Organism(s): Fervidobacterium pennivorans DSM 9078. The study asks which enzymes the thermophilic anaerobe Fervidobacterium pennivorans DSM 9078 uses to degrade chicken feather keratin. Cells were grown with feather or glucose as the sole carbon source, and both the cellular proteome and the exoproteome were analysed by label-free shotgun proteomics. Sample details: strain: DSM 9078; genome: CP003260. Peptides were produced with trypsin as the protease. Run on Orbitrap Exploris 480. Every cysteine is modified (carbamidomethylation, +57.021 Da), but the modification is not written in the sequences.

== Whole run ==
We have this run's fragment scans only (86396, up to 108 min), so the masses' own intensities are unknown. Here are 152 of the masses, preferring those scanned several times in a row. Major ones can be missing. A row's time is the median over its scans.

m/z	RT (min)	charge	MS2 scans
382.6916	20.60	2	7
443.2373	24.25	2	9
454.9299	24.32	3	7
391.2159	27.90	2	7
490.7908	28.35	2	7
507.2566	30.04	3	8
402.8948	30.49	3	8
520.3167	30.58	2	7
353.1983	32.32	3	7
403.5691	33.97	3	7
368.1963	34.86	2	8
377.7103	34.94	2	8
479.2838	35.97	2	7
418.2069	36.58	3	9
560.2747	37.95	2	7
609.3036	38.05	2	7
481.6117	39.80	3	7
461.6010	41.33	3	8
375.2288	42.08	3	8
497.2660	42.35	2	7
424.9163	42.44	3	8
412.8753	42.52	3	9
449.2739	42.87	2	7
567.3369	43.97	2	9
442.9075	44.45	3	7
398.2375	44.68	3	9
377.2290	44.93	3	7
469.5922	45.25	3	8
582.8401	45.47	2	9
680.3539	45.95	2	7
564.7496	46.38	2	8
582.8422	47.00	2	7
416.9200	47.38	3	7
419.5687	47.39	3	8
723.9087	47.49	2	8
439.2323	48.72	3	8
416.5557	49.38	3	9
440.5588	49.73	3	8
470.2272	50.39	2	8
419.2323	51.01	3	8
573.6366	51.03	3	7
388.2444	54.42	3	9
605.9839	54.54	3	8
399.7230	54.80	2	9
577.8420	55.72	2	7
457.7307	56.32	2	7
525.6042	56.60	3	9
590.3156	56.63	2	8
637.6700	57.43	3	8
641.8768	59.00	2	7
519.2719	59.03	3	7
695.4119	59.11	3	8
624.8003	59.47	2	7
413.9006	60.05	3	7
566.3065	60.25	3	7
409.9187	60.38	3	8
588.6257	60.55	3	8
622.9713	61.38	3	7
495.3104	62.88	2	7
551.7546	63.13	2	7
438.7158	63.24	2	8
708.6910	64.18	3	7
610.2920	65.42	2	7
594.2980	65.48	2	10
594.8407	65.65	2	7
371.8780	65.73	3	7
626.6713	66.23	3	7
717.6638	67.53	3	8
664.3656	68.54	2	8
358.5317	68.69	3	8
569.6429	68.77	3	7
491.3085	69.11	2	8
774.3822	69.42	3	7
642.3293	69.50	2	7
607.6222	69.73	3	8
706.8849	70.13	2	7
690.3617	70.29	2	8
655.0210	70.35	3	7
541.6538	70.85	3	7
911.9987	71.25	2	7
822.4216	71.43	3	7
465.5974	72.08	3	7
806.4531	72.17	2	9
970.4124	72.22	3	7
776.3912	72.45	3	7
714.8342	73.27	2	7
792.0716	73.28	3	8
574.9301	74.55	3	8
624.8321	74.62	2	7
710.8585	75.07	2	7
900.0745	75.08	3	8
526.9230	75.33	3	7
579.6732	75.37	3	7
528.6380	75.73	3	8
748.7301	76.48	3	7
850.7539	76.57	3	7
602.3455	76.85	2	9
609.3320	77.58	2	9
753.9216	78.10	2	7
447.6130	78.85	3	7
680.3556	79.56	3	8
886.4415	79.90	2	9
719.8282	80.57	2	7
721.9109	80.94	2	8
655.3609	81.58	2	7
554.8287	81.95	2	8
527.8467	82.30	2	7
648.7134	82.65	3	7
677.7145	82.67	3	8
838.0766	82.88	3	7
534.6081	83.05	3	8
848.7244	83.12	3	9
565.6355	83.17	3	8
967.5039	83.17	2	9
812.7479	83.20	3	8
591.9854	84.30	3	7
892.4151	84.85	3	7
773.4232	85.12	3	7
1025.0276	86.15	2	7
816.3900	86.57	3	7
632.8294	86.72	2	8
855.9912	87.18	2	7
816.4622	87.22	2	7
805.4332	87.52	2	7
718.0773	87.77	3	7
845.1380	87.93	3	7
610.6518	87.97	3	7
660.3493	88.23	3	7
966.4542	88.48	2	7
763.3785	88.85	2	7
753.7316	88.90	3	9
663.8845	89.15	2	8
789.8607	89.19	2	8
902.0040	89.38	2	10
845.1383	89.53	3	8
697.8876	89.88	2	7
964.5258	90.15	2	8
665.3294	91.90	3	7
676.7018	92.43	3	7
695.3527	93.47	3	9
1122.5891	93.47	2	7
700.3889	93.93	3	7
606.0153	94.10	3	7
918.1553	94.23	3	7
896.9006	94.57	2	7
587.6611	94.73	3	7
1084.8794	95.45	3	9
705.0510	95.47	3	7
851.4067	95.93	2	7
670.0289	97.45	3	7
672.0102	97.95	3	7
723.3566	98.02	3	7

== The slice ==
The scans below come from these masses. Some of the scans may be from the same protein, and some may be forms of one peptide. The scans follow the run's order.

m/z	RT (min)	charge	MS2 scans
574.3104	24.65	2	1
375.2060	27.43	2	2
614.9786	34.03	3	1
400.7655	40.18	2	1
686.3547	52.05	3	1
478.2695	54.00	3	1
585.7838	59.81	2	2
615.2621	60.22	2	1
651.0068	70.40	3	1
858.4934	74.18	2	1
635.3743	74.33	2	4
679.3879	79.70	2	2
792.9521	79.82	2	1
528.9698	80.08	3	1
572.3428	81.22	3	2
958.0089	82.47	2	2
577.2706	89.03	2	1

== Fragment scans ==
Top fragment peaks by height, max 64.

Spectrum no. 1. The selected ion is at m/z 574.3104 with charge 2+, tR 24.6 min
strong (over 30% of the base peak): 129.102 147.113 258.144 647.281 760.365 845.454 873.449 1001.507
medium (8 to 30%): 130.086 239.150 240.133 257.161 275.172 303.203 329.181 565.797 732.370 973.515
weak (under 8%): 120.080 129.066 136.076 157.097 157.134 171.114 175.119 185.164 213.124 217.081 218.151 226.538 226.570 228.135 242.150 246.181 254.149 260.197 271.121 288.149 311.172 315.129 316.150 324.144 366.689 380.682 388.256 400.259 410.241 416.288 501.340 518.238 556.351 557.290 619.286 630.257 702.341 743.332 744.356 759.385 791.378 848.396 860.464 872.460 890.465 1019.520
Peak assignments:
* 147.113 = y1 +K
* 275.172 = y2 +Q
* 388.256 = y3 +I
* 501.340 = y4 +L
* 860.464 = y7 +TEE
* 288.149 = b2 +MR
* 518.238 = b4 +TE
* 647.281 = b5 +E
* 324.144 = b5++
* 760.365 = b6 +L
* 380.682 = b6++
* 873.449 = b7 +I
* 1001.507 = b8 +Q
* 129.102 = y1-H2O
* 130.086 = y1-NH3
* 257.161 = y2-H2O
* 258.144 = y2-NH3
* 271.121 = b2-NH3
* 630.257 = b5-NH3
* 743.332 = b6-NH3
* 619.286 = a5
* 732.370 = a6
* 845.454 = a7
* 973.515 = a8
* 565.797 = parent-NH3++
* 242.150 = int(IQ)
Peptide call: MRTEELIQK (99%)

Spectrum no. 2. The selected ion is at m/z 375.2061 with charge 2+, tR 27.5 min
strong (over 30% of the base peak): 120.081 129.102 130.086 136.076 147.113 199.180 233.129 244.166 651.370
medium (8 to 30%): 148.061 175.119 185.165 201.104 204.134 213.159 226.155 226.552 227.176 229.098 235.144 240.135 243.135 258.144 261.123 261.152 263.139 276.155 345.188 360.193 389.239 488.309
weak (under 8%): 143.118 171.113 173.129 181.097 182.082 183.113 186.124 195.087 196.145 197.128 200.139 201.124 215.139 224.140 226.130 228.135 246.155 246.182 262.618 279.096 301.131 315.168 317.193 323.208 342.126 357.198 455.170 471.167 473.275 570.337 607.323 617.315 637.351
Peak assignments: none made
Peptide call: unknown

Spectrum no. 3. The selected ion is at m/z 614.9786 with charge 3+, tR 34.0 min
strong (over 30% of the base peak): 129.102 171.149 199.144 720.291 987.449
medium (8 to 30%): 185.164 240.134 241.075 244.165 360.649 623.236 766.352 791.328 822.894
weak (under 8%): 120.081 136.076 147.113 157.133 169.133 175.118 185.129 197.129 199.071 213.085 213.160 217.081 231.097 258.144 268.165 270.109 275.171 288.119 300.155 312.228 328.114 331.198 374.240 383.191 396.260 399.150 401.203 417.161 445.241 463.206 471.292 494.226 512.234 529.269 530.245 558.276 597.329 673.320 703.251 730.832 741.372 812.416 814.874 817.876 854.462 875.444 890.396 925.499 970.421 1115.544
Peak assignments:
* 175.118 = y1 +R
* 463.206 = y4 +GAC
* 623.236 = y5 +C
* 720.291 = y6 +P
* 360.649 = y6++
* 791.328 = y7 +A
* 890.396 = y8 +V
* 987.449 = y9 +P
* 494.226 = y9++
* 1115.544 = y10 +K
* 558.276 = y10++
* 673.320 = y12++ +TE
* 730.832 = y13++ +D
* 766.352 = y14++ +A
* 822.894 = y15++ +I
* 199.144 = b2 +VV
* 312.228 = b3 +I
* 970.421 = y9-NH3
* 171.149 = a2
* 157.133 = int(IA-CO)
* 169.133 = int(PV-CO)
* 185.129 = int(IA)
* 185.164 = int(VI-CO)
* 197.129 = int(PV)
* 199.071 = int(DT-H2O)
* 213.085 = int(TE-H2O)
* 213.160 = int(VI)
* 217.081 = int(DT)
* 231.097 = int(TE)
* 240.134 = int(EK-H2O)
* 258.144 = int(EK)
* 268.165 = int(PVA)
* 270.109 = int(ADT-H2O)
* 288.119 = int(ADT)
* 300.155 = int(IAD)
* 396.260 = int(KPVA)
* 401.203 = int(IADT)
* 417.161 = int(ADTE)
Peptide call: VVIADTEKPVAPCGACR (99%)

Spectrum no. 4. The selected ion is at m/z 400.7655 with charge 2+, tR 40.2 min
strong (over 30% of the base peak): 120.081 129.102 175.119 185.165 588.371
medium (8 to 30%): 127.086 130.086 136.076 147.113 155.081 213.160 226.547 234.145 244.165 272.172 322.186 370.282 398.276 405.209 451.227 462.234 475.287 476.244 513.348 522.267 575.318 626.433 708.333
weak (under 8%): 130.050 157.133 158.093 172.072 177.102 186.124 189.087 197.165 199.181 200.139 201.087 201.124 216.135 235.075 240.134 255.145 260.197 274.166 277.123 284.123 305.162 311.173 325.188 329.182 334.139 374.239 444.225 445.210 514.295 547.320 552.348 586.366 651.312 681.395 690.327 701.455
Peak assignments:
* 147.113 = y1 +K
* 260.197 = y2 +L
* 374.239 = y3 +N
* 475.287 = y4 +T
* 588.371 = y5 +L
* 701.455 = y6 +I
* 213.160 = b2 +VI
* 129.102 = y1-H2O
* 130.086 = y1-NH3
* 185.165 = a2
Peptide call: VILTNLK (99%)
Looks chimeric with: KLGVPGEAEFR/3 at m/z 401.56, with y1 175.119, y2 322.186, b4 398.276, y3 451.227, y4 522.267, b6 552.348, y5 651.312, b7 681.395, y6 708.333

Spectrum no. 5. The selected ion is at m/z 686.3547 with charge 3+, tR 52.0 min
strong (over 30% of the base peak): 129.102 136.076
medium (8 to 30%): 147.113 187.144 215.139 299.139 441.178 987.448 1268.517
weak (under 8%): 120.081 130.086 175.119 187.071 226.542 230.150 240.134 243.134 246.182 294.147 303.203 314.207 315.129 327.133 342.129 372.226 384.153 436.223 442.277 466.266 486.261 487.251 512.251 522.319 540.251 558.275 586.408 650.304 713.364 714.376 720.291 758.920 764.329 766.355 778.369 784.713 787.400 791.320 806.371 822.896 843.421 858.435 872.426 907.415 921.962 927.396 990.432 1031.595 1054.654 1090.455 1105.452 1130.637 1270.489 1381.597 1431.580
Relative to scan 3, this peptide measures about 214.13 Da heavier. Shared peaks include that scan's y1, y6, y9, y10++, y14++ and y15++.
Peak assignments:
* 175.119 = y1 +R
* 720.291 = y6
* 987.448 = y9 +PVA
* 558.275 = y10++ +K
* 766.355 = y14++
* 822.896 = y15++ +I
* 872.426 = y16++ +V
* 921.962 = y17++ +V
* 215.139 = b2 +TL
* 314.207 = b3 +V
* 187.144 = a2
Peptide call: TLVVIADTEKPVAPCGACR (99%)

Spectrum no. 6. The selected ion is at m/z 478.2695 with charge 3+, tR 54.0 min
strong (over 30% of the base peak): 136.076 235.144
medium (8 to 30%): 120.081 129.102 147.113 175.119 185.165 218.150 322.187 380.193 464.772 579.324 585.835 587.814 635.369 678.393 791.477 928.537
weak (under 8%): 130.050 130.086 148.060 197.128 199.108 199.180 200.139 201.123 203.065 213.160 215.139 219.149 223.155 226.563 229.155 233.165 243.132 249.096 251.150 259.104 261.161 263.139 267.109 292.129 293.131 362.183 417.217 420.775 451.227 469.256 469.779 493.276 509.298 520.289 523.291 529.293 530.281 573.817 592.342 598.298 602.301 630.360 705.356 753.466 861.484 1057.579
Peak assignments:
* 175.119 = y1 +R
* 322.187 = y2 +F
* 451.227 = y3 +E
* 579.324 = y4 +K
* 678.393 = y5 +V
* 791.477 = y6 +I
* 928.537 = y7 +H
* 464.772 = y7++
* 1057.579 = y8 +E
* 529.293 = y8++
* 585.835 = y9++ +I
* 635.369 = y10++ +V
* 263.139 = b2 +YV
* 520.289 = y8-H2O++
* 235.144 = a2
* 185.165 = int(VI-CO)
* 213.160 = int(VI)
* 215.139 = int(IE-CO)
* 223.155 = int(HI-CO)
* 243.132 = int(IE)
* 249.096 = int(EH-H2O)
* 251.150 = int(HI)
* 267.109 = int(EH)
* 362.183 = int(IEH-H2O)
* 380.193 = int(IEH)
* 493.276 = int(IEHI)
* 120.081 = imm(F)
* 136.076 = imm(Y)
Peptide call: YVIEHIVKEFR (99%)

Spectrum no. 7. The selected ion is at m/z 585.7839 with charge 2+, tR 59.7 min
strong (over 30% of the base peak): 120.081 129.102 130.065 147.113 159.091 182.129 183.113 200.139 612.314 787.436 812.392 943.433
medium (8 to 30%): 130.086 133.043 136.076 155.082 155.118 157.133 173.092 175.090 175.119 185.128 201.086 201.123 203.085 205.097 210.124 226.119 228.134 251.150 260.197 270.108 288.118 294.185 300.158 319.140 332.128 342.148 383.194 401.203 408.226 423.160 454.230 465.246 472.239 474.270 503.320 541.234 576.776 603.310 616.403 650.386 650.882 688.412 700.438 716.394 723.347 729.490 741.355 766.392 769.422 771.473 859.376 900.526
Peak assignments:
* 147.113 = y1 +K
* 408.226 = y3 +NF
* 465.246 = y4 +G
* 612.314 = y5 +F
* 741.355 = y6 +E
* 812.392 = y7 +A
* 943.433 = y8 +M
* 228.134 = b2 +QV
* 129.102 = y1-H2O
* 130.086 = y1-NH3
* 723.347 = y6-H2O
* 210.124 = b2-H2O
* 342.148 = b3-NH3
* 859.376 = b8-H2O
* 200.139 = a2
* 576.776 = parent-H2O++
* 173.092 = int(AE-CO)
* 175.090 = int(MA-CO)
* 201.086 = int(AE)
* 203.085 = int(MA)
* 205.097 = int(FG)
* 319.140 = int(FGN)
* 332.128 = int(MAE)
* 120.081 = imm(F)
Peptide call: QVMAEFGNFK (99%)

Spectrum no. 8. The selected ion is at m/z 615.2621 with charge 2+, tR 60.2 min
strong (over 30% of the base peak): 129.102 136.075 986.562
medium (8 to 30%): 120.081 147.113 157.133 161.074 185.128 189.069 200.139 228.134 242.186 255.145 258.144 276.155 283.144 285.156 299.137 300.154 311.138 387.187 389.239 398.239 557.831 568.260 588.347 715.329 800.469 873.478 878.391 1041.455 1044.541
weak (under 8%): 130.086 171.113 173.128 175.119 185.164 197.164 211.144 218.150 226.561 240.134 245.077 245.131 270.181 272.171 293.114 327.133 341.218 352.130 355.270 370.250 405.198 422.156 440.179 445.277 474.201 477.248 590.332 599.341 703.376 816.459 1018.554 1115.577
Peak assignments:
* 147.113 = y1 +K
* 276.155 = y2 +E
* 405.198 = y3 +E
* 568.260 = y4 +Y
* 715.329 = y5 +F
* 878.391 = y6 +Y
* 1041.455 = y7 +Y
* 189.069 = b2 +GM
* 352.130 = b3 +Y
* 129.102 = y1-H2O
* 130.086 = y1-NH3
* 258.144 = y2-H2O
* 387.187 = y3-H2O
* 161.074 = a2
* 422.156 = int(YEE)
* 440.179 = int(FYE)
* 474.201 = int(YYF)
* 120.081 = imm(F)
* 136.075 = imm(Y)
Peptide call: GMYYFYEEK (99%)
Looks chimeric with: IADEPLLCVAK/2 at m/z 614.83, with b2 185.128, y2 218.150, b3 300.154, y4 477.248, y5 590.332, y7 800.469, y9 1044.541, y10 1115.577

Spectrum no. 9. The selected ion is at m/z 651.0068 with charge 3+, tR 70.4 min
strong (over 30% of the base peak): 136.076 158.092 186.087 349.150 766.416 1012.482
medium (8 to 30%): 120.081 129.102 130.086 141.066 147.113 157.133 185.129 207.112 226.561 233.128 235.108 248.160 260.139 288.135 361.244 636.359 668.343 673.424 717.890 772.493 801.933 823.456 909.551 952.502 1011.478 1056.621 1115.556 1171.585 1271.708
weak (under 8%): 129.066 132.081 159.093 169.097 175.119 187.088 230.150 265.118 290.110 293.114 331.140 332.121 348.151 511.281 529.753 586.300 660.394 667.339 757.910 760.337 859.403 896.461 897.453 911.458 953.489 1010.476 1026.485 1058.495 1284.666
Peak assignments:
* 147.113 = y1 +K
* 248.160 = y2 +T
* 361.244 = y3 +L
* 673.424 = y7
* 772.493 = y8 +V
* 909.551 = y9 +H
* 1056.621 = y10 +F
* 1271.708 = y12 +SQ
* 636.359 = y12++
* 717.890 = y13++ +Y
* 766.416 = y14++ +P
* 801.933 = y15++ +A
* 186.087 = b2 +NA
* 349.150 = b3 +Y
* 129.102 = y1-H2O
* 130.086 = y1-NH3
* 230.150 = y2-H2O
* 757.910 = y14-NH3++
* 331.140 = b3-H2O
* 332.121 = b3-NH3
* 158.092 = a2
* 129.066 = int(GA)
* 169.097 = int(AP)
* 207.112 = int(AY-CO)
* 235.108 = int(AY)
* 760.337 = int(PYSQFH)
* 120.081 = imm(F)
* 136.076 = imm(Y)
* 187.088 = b2 13C
Peptide call: NAYAPYSQFHVGAALLTK (99%)
Looks chimeric with: ALYEYSLELAK/2 at m/z 650.35, with b2 185.129, y6 660.394, y7 823.456, y8 952.502, y9 1115.556

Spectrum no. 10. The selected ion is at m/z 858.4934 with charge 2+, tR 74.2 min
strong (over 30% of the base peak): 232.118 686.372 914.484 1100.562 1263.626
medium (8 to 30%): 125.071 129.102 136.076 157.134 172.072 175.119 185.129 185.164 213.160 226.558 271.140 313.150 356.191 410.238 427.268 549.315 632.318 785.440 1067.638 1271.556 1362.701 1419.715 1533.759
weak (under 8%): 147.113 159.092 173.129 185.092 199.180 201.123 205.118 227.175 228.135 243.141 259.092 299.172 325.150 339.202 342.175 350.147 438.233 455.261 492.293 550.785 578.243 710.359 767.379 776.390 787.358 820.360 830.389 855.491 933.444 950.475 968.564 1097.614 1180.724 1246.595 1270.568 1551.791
Peak assignments:
* 205.118 = y2 +VS
* 213.160 = b2 +VI
* 968.564 = b9
* 1067.638 = b10 +V
* 1180.724 = b11 +L
* 185.164 = a2
Peptide call: VILTNLKGEVLETTVS (65%); other (35%)

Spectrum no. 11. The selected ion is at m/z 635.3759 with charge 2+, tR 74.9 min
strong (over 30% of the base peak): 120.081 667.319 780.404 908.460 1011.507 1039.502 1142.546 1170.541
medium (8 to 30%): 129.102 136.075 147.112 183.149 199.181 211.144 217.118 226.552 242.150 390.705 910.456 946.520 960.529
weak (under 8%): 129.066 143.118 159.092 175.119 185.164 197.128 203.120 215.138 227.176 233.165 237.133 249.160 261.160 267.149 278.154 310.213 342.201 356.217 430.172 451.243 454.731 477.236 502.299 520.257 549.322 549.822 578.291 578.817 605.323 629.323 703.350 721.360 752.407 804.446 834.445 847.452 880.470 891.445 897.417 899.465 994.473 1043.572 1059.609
Peak assignments:
* 217.118 = y2 +PT
* 477.236 = y4 +PY
* 605.323 = y5 +K
* 847.452 = y7 +EL
* 946.520 = y8 +V
* 1059.609 = y9 +L
* 211.144 = b2 +LP
* 183.149 = a2
* 136.075 = imm(Y)
Peptide call: LPLVELKPYPT (65%); other (35%)

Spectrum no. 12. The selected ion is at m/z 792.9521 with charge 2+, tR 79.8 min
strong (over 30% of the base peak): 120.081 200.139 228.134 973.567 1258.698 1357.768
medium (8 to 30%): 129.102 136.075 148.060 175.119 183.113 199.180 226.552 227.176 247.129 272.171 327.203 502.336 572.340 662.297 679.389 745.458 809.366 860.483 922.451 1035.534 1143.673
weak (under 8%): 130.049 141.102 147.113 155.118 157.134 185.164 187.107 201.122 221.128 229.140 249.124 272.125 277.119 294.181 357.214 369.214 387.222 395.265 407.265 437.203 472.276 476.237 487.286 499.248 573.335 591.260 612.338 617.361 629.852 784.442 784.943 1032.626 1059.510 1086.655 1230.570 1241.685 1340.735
Peak assignments:
* 175.119 = y1 +R
* 502.336 = y4 +LTL
* 617.361 = y5 +D
* 745.458 = y6 +K
* 860.483 = y7 +D
* 973.567 = y8 +I
* 487.286 = y8++
* 1086.655 = y9 +I
* 1143.673 = y10 +G
* 572.340 = y10++
* 1258.698 = y11 +D
* 629.852 = y11++
* 1357.768 = y12 +V
* 679.389 = y12++
* 228.134 = b2 +NI
* 327.203 = b3 +V
* 499.248 = b5 +DG
* 612.338 = b6 +I
* 1340.735 = y12-NH3
* 200.139 = a2
* 784.442 = parent-NH3++
* 199.180 = int(II-CO)
* 227.176 = int(II)
* 272.125 = int(VDG)
* 357.214 = int(IDK)
* 784.943 = parent-NH3++ 13C
Peptide call: NIVDGIIDKDLTLR (99%)

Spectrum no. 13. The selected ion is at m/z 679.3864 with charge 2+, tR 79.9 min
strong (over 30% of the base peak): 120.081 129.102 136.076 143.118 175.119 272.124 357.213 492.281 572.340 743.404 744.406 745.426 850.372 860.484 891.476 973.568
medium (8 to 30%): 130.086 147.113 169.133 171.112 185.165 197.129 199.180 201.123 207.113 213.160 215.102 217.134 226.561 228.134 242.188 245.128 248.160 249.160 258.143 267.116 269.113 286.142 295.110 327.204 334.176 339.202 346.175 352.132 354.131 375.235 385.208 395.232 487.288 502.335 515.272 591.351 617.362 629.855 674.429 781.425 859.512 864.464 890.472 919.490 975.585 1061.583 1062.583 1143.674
Against scan 12, the neutral mass is about 227.13 Da lighter. Recurring here: that scan's y4, y5, y7, y8, y8++, y10, y10++ and y11++. Moved by the same mass: scan 12's b5 to 272.124 (b3 here), b6 to 385.208 (b4 here).
Peak assignments:
* 175.119 = y1 +R
* 502.335 = y4 +LTL
* 617.362 = y5 +D
* 860.484 = y7 +DK
* 973.568 = y8 +I
* 487.288 = y8++
* 1143.674 = y10 +GI
* 572.340 = y10++
* 629.855 = y11++ +D
* 215.102 = b2 +VD
* 272.124 = b3 +G
* 385.208 = b4 +I
* 357.213 = a4
* 286.142 = int(DGI)
Peptide call: VDGIIDKDLTLR (99%)

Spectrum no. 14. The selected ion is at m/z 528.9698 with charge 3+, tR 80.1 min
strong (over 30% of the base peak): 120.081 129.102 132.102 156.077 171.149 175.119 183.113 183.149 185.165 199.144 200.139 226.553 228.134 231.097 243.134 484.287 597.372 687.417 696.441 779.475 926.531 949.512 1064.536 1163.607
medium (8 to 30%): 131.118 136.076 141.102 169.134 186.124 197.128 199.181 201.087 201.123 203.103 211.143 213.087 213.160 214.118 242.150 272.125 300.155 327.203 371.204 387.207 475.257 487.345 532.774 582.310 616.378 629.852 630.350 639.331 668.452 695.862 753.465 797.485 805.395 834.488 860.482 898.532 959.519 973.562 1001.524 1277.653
The same neutral mass as scan 12, in a different charge state and at about the same time. The peaks in common include scan 12's b2, b3, y1, y7, y8 and y11++.
Peak assignments:
* 175.119 = y1 +R
* 860.482 = y7
* 973.562 = y8 +I
* 629.852 = y11++ +DGI
* 228.134 = b2 +NI
* 327.203 = b3 +V
* 186.124 = y3-H2O++
* 200.139 = a2
* 630.350 = y11++ 13C
Peptide call: NIVDGIIDKDLTLR (90%)

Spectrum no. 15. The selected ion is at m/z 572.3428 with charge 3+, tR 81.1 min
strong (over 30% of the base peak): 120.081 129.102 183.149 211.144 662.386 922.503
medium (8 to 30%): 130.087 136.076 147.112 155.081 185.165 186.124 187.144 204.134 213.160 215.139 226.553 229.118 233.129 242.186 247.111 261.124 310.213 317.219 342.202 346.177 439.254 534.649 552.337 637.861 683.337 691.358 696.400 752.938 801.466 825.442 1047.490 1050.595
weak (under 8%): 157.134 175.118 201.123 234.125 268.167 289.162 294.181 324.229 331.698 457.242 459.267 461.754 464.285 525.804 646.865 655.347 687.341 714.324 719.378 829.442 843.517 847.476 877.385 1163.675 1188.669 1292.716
Peak assignments:
* 147.112 = y1 +K
* 204.134 = y2 +G
* 317.219 = y3 +I
* 464.285 = y4 +F
* 662.386 = y6 +PT
* 331.698 = y6++
* 825.442 = y7 +Y
* 922.503 = y8 +P
* 461.754 = y8++
* 1050.595 = y9 +K
* 525.804 = y9++
* 1163.675 = y10 +L
* 1292.716 = y11 +E
* 646.865 = y11++
* 696.400 = y12++ +V
* 752.938 = y13++ +L
* 801.466 = y14++ +P
* 534.649 = y14+++
* 211.144 = b2 +LP
* 324.229 = b3 +L
* 552.337 = b5 +VE
* 129.102 = y1-H2O
* 130.087 = y1-NH3
* 186.124 = y2-H2O
* 637.861 = y11-H2O++
* 183.149 = a2
* 185.165 = int(LV-CO)
* 201.123 = int(VE-CO)
* 213.160 = int(LV)
* 229.118 = int(VE)
* 233.129 = int(PY-CO)
* 242.186 = int(LK)
* 261.124 = int(PY)
* 310.213 = int(PLV)
* 342.202 = int(LVE)
* 346.177 = int(PTF)
* 439.254 = int(PLVE)
* 719.378 = int(PYPTFI)
* 120.081 = imm(F)
* 136.076 = imm(Y)
Peptide call: LPLVELKPYPTFIGK (99%)

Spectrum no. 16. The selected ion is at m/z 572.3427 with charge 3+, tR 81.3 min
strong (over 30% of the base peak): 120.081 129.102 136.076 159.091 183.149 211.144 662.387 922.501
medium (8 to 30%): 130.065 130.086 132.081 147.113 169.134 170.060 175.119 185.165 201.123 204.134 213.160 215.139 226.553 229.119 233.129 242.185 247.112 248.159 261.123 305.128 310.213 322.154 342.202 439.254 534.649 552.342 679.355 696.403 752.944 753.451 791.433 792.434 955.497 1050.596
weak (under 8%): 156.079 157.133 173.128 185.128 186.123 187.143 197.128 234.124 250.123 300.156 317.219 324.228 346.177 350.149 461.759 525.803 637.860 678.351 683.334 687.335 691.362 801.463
Same precursor as scan 15 and at about the same time. Shared peaks include that scan's y8, y8++, y9, y9++, y12++, y13++, y14++ and y14+++.
Peak assignments:
* 147.113 = y1 +K
* 204.134 = y2 +G
* 317.219 = y3 +I
* 662.387 = y6 +PTF
* 922.501 = y8 +PY
* 461.759 = y8++
* 1050.596 = y9 +K
* 525.803 = y9++
* 696.403 = y12++ +VEL
* 752.944 = y13++ +L
* 801.463 = y14++ +P
* 534.649 = y14+++
* 211.144 = b2 +LP
* 324.228 = b3 +L
* 552.342 = b5 +VE
* 129.102 = y1-H2O
* 130.086 = y1-NH3
* 186.123 = y2-H2O
* 637.860 = y11-H2O++
* 183.149 = a2
* 185.165 = int(LV-CO)
* 201.123 = int(VE-CO)
* 213.160 = int(LV)
* 229.119 = int(VE)
* 233.129 = int(PY-CO)
* 242.185 = int(LK)
* 261.123 = int(PY)
* 310.213 = int(PLV)
* 342.202 = int(LVE)
* 346.177 = int(PTF)
* 439.254 = int(PLVE)
* 120.081 = imm(F)
* 136.076 = imm(Y)
* 753.451 = y13++ 13C
Peptide call: LPLVELKPYPTFIGK (99%)

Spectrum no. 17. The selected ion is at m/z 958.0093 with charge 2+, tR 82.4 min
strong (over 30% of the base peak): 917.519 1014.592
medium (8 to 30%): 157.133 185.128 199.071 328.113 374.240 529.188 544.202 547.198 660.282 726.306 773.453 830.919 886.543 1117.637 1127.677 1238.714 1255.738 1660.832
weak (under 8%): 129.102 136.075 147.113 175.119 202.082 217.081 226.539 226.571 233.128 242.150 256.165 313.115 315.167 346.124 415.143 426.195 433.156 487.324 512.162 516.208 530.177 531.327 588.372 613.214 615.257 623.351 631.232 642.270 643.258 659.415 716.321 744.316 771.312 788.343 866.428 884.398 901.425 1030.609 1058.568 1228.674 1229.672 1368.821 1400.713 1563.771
Peak assignments:
* 147.113 = y1 +K
* 374.240 = y4 +GAV
* 487.324 = y5 +I
* 588.372 = y6 +T
* 659.415 = y7 +A
* 773.453 = y8 +N
* 886.543 = y9 +I
* 1014.592 = y11 +GA
* 1127.677 = y12 +I
* 1255.738 = y13 +Q
* 1368.821 = y14 +I
* 217.081 = b2 +DT
* 346.124 = b3 +E
* 433.156 = b4 +S
* 547.198 = b5 +N
* 660.282 = b6 +I
* 788.343 = b7 +Q
* 901.425 = b8 +I
* 129.102 = y1-H2O
* 1238.714 = y13-NH3
* 199.071 = b2-H2O
* 328.113 = b3-H2O
* 415.143 = b4-H2O
* 529.188 = b5-H2O
* 530.177 = b5-NH3
* 642.270 = b6-H2O
* 643.258 = b6-NH3
* 771.312 = b7-NH3
* 884.398 = b8-NH3
* 157.133 = int(AI-CO)
* 185.128 = int(AI)
* 202.082 = int(SN)
* 242.150 = int(IQ)
* 315.167 = int(SNI)
Peptide call: DTESNIQIGAINATIGAVK (99%)

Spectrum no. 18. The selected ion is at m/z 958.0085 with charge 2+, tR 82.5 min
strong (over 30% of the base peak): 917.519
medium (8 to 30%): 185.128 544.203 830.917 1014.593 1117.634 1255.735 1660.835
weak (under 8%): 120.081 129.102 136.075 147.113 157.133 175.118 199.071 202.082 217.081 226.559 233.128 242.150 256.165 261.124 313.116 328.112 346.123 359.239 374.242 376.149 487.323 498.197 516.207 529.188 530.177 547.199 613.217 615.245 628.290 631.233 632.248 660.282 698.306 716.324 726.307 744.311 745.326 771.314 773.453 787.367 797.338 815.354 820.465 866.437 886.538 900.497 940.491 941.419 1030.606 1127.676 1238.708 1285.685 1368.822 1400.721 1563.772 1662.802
Same precursor as scan 17 and at about the same time. Recurring here: that scan's y4, y5, y8, y9, y11, y12, y13 and y14.
Peak assignments:
* 147.113 = y1 +K
* 374.242 = y4 +GAV
* 487.323 = y5 +I
* 773.453 = y8 +NAT
* 886.538 = y9 +I
* 1014.593 = y11 +GA
* 1127.676 = y12 +I
* 1255.735 = y13 +Q
* 1368.822 = y14 +I
* 900.497 = y18++
* 217.081 = b2 +DT
* 346.123 = b3 +E
* 547.199 = b5 +SN
* 660.282 = b6 +I
* 129.102 = y1-H2O
* 1238.708 = y13-NH3
* 199.071 = b2-H2O
* 328.112 = b3-H2O
* 529.188 = b5-H2O
* 530.177 = b5-NH3
* 771.314 = b7-NH3
* 941.419 = b9-NH3
* 242.150 = int(IGA)
Peptide call: DTESNIQIGAINATIGAVK (99%)

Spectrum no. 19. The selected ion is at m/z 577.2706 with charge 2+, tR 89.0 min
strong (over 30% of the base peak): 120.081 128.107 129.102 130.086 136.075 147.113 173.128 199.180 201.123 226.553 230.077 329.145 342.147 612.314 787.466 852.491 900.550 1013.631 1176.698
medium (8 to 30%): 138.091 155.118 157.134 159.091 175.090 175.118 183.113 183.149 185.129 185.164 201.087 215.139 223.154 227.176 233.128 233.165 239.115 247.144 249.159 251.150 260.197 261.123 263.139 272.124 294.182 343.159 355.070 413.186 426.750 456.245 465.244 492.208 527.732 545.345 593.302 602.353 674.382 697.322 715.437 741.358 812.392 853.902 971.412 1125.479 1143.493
Relative to scan 7, the neutral mass is about 17.03 Da lighter. Shared peaks include that scan's y1, y4, y5, y6 and y7.
Peak assignments:
* 147.113 = y1 +K
* 294.182 = y2 +F
* 465.244 = y4 +GN
* 612.314 = y5 +F
* 741.358 = y6 +E
* 812.392 = y7 +A
* 342.147 = b3 +(pyro)-QVM
* 413.186 = b4 +A
* 129.102 = y1-H2O
* 130.086 = y1-NH3
* 183.113 = a2
* 120.081 = imm(F)
Peptide call: (pyro)-QVMAEFGNFK (99%)
Looks chimeric with: LINDVYILLEEKIR/3 at m/z 577.67, with y1 175.118, b2 227.176, b4 456.245, y5 674.382, y6 787.466, y7 900.550, y8 1013.631, y9 1176.698

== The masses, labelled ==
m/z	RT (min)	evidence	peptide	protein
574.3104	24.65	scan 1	MRTEELIQK	Cytidine deaminase (H9UCI7)
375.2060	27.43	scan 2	not assigned	-
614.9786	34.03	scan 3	VVIADTEKPVAPCGACR	Cytidine deaminase (H9UCI7)
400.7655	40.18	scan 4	VILTNLK	Cytidine deaminase (H9UCI7)
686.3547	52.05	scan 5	TLVVIADTEKPVAPCGACR	Cytidine deaminase (H9UCI7)
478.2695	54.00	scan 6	YVIEHIVKEFR	coaX
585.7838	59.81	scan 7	QVMAEFGNFK	Cytidine deaminase (H9UCI7)
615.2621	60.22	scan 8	GMYYFYEEK	coaX
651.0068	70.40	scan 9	NAYAPYSQFHVGAALLTK	Cytidine deaminase (H9UCI7)
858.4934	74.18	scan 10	VILTNLKGEVLETTVS (uncertain)	Cytidine deaminase (H9UCI7), if the peptide is right
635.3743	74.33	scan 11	LPLVELKPYPT (uncertain)	coaX, if the peptide is right
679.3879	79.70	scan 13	VDGIIDKDLTLR	coaX
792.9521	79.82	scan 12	NIVDGIIDKDLTLR	coaX
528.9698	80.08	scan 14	NIVDGIIDKDLTLR	coaX
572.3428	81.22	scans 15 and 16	LPLVELKPYPTFIGK	coaX
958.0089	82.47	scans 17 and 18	DTESNIQIGAINATIGAVK	coaX
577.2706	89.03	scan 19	(pyro)-QVMAEFGNFK	Cytidine deaminase (H9UCI7)

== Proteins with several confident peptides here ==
- Scans 1, 3, 4, 5, 7, 9 and 19: 6 peptides of Cytidine deaminase (Ferpe_1129, H9UCI7). These scans cover residues 1-9, 16-33 and 72-107 of its 135 residues. Scan 10 may belong here too.
- Scans 6, 8, 12, 13, 14, 15, 16, 17 and 18: 6 peptides of Type III pantothenate kinase (coaX, H9UDE0). These scans cover residues 163-207 and 224-246 of its 255 residues. Scan 11 may belong here too.